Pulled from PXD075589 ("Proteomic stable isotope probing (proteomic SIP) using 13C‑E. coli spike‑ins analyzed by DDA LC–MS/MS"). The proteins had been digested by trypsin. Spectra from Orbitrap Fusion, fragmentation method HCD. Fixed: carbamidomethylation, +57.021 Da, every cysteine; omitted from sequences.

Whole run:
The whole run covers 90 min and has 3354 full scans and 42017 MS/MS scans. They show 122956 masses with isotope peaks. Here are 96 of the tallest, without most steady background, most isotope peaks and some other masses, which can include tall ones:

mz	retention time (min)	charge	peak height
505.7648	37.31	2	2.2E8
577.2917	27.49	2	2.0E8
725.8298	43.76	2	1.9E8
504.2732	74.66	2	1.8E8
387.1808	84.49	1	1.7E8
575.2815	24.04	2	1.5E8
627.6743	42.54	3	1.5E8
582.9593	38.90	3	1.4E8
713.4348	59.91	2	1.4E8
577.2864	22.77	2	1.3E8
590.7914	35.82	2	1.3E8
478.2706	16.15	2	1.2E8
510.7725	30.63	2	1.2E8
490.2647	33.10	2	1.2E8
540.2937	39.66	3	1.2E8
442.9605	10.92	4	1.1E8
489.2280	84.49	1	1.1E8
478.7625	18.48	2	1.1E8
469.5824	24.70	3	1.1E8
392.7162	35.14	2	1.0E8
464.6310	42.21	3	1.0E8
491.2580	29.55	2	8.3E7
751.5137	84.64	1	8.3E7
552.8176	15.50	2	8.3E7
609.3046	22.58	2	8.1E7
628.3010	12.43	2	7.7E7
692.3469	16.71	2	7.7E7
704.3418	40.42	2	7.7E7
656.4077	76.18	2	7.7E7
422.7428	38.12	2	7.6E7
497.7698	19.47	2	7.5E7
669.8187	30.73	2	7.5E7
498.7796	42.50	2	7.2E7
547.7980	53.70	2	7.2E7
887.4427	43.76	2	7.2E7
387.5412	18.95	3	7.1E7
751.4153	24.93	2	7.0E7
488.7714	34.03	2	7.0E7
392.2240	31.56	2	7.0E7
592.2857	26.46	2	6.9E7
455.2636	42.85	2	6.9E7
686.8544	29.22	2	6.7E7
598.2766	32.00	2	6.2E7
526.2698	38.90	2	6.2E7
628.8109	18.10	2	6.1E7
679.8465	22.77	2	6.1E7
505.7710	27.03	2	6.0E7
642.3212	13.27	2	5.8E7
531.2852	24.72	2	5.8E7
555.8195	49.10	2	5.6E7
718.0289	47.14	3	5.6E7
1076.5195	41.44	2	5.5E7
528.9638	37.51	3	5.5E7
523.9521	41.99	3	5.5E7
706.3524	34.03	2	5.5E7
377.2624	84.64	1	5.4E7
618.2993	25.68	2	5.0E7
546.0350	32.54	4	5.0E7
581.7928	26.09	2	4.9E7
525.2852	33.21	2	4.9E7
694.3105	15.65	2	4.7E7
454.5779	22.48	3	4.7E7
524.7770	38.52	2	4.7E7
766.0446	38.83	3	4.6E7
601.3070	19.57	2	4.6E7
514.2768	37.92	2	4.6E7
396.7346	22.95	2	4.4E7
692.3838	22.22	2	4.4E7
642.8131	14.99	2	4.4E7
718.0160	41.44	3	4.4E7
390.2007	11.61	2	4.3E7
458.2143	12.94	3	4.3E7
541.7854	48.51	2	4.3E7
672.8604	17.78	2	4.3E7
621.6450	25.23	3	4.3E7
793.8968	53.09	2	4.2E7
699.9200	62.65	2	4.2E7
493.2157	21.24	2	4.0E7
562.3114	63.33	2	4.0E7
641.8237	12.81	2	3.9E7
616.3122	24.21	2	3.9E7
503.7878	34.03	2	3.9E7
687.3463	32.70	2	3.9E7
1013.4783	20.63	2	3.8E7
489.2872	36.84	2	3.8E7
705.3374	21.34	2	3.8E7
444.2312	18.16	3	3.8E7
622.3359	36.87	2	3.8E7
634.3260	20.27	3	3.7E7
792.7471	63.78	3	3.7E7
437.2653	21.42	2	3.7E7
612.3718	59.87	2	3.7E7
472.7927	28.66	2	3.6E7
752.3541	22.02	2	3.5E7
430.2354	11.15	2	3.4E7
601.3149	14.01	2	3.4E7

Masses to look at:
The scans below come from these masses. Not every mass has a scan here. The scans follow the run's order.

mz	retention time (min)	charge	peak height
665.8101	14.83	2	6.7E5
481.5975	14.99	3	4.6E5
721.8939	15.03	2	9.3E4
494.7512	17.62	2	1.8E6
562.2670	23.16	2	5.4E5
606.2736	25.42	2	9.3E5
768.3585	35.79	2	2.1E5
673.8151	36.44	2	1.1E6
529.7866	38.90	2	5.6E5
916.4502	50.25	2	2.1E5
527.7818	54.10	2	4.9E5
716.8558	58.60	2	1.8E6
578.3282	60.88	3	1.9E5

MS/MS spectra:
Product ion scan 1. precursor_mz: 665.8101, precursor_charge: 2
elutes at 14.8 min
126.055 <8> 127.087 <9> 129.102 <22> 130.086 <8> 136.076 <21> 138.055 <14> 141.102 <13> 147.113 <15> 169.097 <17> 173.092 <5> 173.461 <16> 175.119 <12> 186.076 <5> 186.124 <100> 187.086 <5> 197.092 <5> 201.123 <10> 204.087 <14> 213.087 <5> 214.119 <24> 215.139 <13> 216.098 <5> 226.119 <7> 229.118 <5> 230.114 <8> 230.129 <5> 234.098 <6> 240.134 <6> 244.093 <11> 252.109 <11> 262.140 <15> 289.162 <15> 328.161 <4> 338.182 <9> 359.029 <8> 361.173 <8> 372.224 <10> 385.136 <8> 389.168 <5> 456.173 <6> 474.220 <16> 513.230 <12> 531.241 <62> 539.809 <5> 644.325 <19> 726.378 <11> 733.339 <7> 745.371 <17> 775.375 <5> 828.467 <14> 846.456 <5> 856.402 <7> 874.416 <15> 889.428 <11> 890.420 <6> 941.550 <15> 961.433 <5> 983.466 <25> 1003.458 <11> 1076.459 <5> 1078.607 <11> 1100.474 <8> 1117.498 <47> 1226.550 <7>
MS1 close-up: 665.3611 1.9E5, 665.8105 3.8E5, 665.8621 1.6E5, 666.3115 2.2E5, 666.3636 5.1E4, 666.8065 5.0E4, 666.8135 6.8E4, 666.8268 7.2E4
Possible peptides:
1. NVNEETIGPDDK (99%)
Matched peaks: 129.10 [y1-H2O+], 130.09 [y1-NH3+], 147.11 [y1+], 186.12 [a2+], 197.09 [b2-NH3+], 213.09 [internal PD], 214.12 [b2+], 215.14 [internal TI], 216.10 [internal NE-CO], 244.09 [internal NE], 262.14 [y2+], 328.16 [b3+], 385.14 [internal GPDD], 474.22 [y4+], 513.23 [y5-H2O+], 531.24 [y5+], 644.33 [y6+], 745.37 [y7+], 856.40 [y8-H2O+], 874.42 [y8+], 1003.46 [y9+], 1100.47 [y10-NH3+], 1117.50 [y10+]

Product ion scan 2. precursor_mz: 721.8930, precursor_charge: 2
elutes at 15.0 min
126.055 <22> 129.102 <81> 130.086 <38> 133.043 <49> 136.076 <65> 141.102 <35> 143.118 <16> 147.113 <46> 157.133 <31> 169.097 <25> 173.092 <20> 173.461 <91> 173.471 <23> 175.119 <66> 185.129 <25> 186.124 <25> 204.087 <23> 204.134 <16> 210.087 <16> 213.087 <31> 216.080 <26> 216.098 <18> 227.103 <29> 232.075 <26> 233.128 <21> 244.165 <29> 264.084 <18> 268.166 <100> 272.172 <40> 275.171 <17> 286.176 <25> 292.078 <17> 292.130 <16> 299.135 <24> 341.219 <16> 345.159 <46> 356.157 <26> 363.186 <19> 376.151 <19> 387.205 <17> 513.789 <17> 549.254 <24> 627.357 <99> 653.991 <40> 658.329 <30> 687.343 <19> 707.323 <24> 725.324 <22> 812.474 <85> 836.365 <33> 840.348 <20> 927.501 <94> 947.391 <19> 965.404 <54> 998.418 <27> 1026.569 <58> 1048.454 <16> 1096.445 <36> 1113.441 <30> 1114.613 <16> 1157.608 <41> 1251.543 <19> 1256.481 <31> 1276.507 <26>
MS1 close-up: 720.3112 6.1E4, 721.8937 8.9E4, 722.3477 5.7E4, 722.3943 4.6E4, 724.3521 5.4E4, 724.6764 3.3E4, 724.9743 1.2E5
Possible peptides:
1. ATIMVDGKPQQVR (99%)
Matched peaks: 173.09 [b2+], 175.12 [y1+], 268.17 [b3-H2O+], 286.18 [b3+], 513.79 [y9++], 627.36 [y5+], 812.47 [y7+], 927.50 [y8+], 1026.57 [y9+], 1157.61 [y10+]

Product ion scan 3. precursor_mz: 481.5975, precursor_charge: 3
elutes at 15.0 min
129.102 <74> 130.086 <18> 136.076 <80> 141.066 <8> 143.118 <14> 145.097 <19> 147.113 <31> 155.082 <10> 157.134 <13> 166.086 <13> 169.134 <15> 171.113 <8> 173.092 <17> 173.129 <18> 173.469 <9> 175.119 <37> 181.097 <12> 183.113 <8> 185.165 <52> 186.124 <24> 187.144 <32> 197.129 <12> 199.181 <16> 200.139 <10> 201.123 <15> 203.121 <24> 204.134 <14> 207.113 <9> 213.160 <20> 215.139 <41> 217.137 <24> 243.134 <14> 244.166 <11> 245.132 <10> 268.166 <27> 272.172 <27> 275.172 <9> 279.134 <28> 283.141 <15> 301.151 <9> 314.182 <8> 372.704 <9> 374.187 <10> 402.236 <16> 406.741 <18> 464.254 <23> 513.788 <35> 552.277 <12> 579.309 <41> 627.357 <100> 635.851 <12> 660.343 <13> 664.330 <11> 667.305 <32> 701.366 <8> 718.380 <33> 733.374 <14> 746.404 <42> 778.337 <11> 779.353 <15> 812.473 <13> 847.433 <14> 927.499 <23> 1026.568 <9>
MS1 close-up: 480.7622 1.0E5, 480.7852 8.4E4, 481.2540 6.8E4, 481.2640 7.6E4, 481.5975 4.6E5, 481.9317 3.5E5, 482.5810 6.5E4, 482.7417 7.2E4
The same neutral mass as scan 2, in a different charge state and at about the same time. Shared peaks include scan 2's b2+, y1+, y5+, y7+, y8+, y9+ and y9++.
Possible peptides:
1. ATIMVDGKPQQVR (99%)
Matched peaks: 145.10 [a2+], 155.08 [b2-H2O+], 173.09 [b2+], 175.12 [y1+], 268.17 [b3-H2O+], 301.15 [internal DGK], 314.18 [y5++], 406.74 [y7++], 464.25 [y8++], 513.79 [y9++], 579.31 [y10++], 627.36 [y5+], 635.85 [y11++], 812.47 [y7+], 927.50 [y8+], 1026.57 [y9+]

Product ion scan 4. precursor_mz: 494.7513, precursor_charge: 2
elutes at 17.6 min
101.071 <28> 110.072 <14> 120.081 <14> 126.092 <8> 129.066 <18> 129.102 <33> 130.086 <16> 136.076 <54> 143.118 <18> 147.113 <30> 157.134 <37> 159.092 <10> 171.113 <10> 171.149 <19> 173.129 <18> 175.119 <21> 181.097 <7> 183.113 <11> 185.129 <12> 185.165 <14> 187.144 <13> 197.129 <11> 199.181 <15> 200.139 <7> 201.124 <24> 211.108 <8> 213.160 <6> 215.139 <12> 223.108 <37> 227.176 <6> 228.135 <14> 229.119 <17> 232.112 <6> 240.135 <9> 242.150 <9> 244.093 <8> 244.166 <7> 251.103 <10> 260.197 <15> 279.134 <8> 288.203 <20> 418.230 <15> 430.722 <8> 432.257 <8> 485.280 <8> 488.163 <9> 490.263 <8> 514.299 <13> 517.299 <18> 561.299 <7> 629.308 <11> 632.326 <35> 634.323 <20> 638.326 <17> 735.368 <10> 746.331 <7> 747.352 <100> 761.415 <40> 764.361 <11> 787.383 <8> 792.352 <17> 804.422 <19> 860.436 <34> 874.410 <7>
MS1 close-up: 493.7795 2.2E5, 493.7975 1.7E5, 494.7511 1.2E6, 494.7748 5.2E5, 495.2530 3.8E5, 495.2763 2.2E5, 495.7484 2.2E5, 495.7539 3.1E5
Possible peptides:
1. GALDDEQLK (99%)
Matched peaks: 101.07 [a2+], 129.07 [b2+], 129.10 [y1-H2O+], 130.09 [y1-NH3+], 147.11 [y1+], 242.15 [b3+], 260.20 [y2+], 430.72 [y7++], 488.16 [internal DDEQ], 517.30 [y4+], 632.33 [y5+], 747.35 [y6+], 860.44 [y7+]

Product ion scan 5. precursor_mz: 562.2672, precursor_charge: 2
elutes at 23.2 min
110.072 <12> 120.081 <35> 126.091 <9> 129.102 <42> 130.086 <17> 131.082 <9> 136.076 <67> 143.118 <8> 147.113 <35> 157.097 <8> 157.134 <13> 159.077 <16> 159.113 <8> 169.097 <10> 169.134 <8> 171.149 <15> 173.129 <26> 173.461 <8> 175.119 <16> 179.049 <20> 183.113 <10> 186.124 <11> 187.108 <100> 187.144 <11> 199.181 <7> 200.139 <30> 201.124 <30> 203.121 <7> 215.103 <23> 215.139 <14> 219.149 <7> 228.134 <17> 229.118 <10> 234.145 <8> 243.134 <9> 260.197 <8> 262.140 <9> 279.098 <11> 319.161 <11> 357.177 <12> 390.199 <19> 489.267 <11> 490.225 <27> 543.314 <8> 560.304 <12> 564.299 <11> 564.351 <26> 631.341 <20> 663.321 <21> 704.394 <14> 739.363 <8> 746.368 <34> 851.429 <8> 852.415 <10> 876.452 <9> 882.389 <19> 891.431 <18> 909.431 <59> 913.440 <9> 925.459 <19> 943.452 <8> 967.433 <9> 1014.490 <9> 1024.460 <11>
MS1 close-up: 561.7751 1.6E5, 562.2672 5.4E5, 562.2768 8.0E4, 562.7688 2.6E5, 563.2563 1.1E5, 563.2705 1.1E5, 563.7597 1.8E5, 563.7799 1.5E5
Possible peptides:
1. DVYDAAVAGDK (99%)
Matched peaks: 129.10 [y1-H2O+], 130.09 [y1-NH3+], 136.08 [immonium Y], 147.11 [y1+], 187.11 [a2+], 215.10 [b2+], 228.13 [internal VAG], 262.14 [y2+], 319.16 [y3+], 357.18 [internal DAAV], 390.20 [y4+], 489.27 [y5+], 560.30 [y6+], 631.34 [y7+], 746.37 [y8+], 909.43 [y9+]

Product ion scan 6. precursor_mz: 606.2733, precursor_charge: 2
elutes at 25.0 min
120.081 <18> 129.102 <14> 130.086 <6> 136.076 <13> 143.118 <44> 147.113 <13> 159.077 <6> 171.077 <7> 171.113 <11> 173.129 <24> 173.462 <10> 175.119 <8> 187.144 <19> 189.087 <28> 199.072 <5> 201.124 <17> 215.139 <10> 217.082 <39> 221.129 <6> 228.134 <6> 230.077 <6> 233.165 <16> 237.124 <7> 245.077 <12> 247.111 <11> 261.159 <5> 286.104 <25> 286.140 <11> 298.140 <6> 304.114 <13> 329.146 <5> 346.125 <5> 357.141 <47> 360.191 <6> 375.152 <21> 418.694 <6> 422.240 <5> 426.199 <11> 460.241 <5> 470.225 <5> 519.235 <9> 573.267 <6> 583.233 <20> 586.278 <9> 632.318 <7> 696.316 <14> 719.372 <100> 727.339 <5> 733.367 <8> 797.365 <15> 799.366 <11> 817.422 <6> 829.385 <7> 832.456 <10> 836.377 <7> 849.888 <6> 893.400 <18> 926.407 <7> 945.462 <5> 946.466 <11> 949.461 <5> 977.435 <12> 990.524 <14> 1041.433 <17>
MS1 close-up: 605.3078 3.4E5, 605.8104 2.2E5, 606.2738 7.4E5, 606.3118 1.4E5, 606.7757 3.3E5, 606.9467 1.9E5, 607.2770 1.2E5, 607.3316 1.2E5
Possible peptides:
1. GIDETICTM[Oxidation]R (99%)
Matched peaks: 143.12 [a2+], 171.11 [b2+], 175.12 [y1+], 286.14 [b3+], 519.24 [y4-CH4SO+], 583.23 [y4+], 632.32 [y5-CH4SO+], 696.32 [y5+], 733.37 [y6-CH4SO+], 797.37 [y6+], 926.41 [y7+], 977.44 [y8-CH4SO+], 1041.43 [y8+]

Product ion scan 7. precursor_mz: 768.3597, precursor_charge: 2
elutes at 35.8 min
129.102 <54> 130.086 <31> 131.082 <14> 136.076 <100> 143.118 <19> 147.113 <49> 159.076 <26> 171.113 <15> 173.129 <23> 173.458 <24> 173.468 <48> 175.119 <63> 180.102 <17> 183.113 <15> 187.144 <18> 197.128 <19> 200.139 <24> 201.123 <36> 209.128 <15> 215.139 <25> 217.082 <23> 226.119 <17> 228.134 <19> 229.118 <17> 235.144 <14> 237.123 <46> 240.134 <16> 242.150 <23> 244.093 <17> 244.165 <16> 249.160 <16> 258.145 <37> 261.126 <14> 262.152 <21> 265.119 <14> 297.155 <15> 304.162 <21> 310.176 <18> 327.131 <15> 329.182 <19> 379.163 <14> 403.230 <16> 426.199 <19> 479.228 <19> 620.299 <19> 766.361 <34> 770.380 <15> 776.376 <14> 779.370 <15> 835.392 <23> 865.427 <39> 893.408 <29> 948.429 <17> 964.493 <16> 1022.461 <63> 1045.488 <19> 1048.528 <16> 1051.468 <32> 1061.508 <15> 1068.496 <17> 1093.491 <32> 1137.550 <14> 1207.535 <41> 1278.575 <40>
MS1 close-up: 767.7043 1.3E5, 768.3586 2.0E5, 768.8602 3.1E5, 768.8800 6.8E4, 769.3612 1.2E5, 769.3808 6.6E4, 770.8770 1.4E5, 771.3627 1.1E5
Possible peptides:
1. SAVANAENNFDLDR (99%)
Matched peaks: 131.08 [a2+], 159.08 [b2+], 175.12 [y1+], 240.13 [b3-H2O+], 242.15 [internal AVA], 258.15 [b3+], 329.18 [b4+], 403.23 [y3+], 426.20 [b5-NH3+], 779.37 [y6+], 893.41 [y7+], 1022.46 [y8+], 1093.49 [y9+], 1207.54 [y10+], 1278.58 [y11+]

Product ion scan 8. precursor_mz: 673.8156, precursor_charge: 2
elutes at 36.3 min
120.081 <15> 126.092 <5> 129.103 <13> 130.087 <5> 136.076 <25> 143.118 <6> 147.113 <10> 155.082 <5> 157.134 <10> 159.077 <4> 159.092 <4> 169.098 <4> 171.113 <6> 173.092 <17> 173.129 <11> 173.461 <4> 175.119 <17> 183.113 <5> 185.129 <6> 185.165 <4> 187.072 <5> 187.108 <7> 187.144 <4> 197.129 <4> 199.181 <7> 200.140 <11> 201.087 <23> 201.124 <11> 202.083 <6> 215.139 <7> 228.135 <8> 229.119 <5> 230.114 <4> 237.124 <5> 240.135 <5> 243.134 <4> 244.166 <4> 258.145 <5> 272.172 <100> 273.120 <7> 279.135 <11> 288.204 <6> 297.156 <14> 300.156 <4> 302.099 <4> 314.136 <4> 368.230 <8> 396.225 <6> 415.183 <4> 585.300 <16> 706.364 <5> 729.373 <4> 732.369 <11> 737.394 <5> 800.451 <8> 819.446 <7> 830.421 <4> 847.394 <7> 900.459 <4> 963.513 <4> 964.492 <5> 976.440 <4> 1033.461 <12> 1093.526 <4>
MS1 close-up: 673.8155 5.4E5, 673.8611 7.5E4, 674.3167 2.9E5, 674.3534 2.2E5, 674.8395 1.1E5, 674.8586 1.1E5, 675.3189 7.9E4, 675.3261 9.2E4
Possible peptides:
1. AELGEDFPTDPR (99%)
Matched peaks: 120.08 [immonium F], 173.09 [a2+], 175.12 [y1+], 201.09 [b2+], 272.17 [y2+], 300.16 [internal ELG], 302.10 [internal GED], 314.14 [internal PTD], 415.18 [internal LGED], 585.30 [y5+], 732.37 [y6+], 847.39 [y7+], 976.44 [y8+], 1033.46 [y9+]

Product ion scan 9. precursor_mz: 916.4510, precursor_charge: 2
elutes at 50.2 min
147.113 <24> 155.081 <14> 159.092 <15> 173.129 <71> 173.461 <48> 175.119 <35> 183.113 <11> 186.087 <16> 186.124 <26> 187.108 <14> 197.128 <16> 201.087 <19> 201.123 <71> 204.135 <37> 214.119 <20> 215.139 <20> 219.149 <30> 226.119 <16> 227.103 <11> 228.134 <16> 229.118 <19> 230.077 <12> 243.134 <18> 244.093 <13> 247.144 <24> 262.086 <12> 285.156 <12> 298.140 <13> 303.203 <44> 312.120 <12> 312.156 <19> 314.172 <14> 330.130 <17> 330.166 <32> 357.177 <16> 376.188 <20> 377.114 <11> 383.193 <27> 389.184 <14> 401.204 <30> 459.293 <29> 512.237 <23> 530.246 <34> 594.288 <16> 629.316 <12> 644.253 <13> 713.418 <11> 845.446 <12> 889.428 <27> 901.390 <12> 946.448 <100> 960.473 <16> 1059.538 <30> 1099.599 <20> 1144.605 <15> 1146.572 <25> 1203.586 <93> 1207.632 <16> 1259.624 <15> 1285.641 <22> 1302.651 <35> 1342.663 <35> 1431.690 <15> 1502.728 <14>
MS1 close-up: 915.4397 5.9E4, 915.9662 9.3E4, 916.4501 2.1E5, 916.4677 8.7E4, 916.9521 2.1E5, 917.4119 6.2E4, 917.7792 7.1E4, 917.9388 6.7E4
Possible peptides:
1. SLEAEVGSIGGEEDGVVGK (99%)
Matched peaks: 147.11 [y1+], 173.13 [a2+], 183.11 [b2-H2O+], 186.12 [y2-H2O+], 187.11 [y2-NH3+], 201.09 [internal EA], 201.12 [b2+], 204.14 [y2+], 215.14 [internal LE-CO], 228.13 [internal IGG], 229.12 [internal EV], 243.13 [internal LE], 244.09 [internal GGE], 303.20 [y3+], 312.12 [internal EAE-H2O], 312.16 [b3-H2O+], 314.17 [internal LEA], 330.13 [internal EAE], 330.17 [b3+], 357.18 [internal AEVG], 383.19 [b4-H2O+], 401.20 [b4+], 459.29 [y5+], 512.24 [b5-H2O+], 530.25 [b5+], 629.32 [b6+], 889.43 [y9+], 946.45 [y10+], 1059.54 [y11+], 1146.57 [y12+], 1203.59 [y13+], 1302.65 [y14+], 1431.69 [y15+], 1502.73 [y16+]

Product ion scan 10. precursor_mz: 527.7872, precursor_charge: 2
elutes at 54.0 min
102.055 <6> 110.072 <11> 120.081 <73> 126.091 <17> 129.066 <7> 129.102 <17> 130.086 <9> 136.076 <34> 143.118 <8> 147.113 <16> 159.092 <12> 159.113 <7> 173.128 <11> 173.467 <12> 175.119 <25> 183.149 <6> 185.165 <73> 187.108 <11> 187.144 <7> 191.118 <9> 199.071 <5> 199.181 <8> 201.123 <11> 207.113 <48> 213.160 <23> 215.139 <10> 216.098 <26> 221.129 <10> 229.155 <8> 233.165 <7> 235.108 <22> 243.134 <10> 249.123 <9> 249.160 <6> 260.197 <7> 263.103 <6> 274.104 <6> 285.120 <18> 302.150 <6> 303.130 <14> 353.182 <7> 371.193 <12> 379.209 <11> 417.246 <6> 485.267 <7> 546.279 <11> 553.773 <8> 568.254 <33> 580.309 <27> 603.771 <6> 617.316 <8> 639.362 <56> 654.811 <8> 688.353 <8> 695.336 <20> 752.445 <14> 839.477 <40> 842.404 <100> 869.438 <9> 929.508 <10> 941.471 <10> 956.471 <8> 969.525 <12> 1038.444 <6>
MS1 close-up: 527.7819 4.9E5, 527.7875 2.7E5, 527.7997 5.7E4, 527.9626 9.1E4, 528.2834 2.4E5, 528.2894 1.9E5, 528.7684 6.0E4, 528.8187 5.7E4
Possible peptides:
1. TNSILFFGR (99%)
Matched peaks: 120.08 [immonium F], 175.12 [y1+], 199.07 [b2-NH3+], 216.10 [b2+], 285.12 [b3-H2O+], 303.13 [b3+], 379.21 [y3+], 639.36 [y5+], 752.45 [y6+], 839.48 [y7+]
Further peaks fit a co-eluting peptide: LVFDYLER (2+, m/z 527.78): 213.16 [b2+], 417.25 [y3+], 580.31 [y4+], 695.34 [y5+], 842.40 [y6+], 941.47 [y7+]

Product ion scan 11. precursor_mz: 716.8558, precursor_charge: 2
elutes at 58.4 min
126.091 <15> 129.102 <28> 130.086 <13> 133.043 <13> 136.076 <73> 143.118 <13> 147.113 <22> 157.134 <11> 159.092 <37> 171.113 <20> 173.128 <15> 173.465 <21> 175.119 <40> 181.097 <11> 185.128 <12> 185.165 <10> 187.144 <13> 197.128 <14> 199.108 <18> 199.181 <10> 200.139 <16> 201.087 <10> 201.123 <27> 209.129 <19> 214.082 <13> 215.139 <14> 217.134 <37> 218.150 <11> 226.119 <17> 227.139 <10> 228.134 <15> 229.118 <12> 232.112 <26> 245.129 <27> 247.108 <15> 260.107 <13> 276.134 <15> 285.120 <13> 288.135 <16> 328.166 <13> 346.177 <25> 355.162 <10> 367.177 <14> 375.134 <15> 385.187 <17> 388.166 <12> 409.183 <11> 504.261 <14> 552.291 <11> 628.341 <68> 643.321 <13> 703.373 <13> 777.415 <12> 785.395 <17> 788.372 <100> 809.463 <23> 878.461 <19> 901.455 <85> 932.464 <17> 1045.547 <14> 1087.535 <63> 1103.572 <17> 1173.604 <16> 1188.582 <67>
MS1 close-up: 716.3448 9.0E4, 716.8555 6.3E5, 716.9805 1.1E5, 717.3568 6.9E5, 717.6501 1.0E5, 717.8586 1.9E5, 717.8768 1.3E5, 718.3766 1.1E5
Possible peptides:
1. FPTWLCPEQVR (99%)
Matched peaks: 133.04 [immonium C(cam)], 159.09 [immonium W], 171.11 [internal PT-CO], 175.12 [y1+], 181.10 [internal PT-H2O], 199.11 [internal PT], 200.14 [internal QV-CO], 217.13 [a2+], 228.13 [internal QV], 245.13 [b2+], 288.14 [internal TW], 328.17 [b3-H2O+], 346.18 [b3+], 355.16 [internal PEQ], 367.18 [internal PTW-H2O], 385.19 [internal PTW], 628.34 [y5+], 643.32 [y10++], 788.37 [y6+], 901.46 [y7+], 1087.54 [y8+], 1188.58 [y9+]

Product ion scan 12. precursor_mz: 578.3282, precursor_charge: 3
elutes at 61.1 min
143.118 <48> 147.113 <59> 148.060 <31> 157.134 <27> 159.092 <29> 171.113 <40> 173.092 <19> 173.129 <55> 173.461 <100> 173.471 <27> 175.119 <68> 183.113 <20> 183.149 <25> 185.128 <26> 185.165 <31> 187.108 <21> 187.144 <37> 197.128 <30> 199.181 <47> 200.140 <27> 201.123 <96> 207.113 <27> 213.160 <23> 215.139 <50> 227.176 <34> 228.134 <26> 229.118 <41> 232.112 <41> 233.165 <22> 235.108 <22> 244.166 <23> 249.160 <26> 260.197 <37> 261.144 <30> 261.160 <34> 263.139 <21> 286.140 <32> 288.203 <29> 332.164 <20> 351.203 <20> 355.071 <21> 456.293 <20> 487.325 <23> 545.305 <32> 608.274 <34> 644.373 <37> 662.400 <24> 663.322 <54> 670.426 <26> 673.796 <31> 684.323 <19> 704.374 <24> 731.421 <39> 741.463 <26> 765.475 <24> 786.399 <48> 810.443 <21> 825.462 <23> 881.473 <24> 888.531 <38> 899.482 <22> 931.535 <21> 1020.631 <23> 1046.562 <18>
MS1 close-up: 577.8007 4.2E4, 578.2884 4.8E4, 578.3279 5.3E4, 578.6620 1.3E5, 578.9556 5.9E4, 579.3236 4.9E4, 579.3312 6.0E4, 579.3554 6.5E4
Possible peptides:
1. LGDLNEAGVVHNLLIR (90%)
Matched peaks: 143.12 [a2+], 171.11 [b2+], 175.12 [y1+], 286.14 [b3+], 288.20 [y2+], 765.48 [y6+], 810.44 [y15++], 1020.63 [y9+]

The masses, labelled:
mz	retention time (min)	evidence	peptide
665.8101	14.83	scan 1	NVNEETIGPDDK
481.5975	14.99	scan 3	ATIMVDGKPQQVR
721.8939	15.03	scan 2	ATIMVDGKPQQVR
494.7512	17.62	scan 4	GALDDEQLK
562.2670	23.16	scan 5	DVYDAAVAGDK
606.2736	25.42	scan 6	GIDETICTM[Oxidation]R
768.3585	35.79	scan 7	SAVANAENNFDLDR
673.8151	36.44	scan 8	AELGEDFPTDPR
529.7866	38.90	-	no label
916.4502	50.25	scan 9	SLEAEVGSIGGEEDGVVGK
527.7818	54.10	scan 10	TNSILFFGR
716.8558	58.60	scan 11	FPTWLCPEQVR
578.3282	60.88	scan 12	LGDLNEAGVVHNLLIR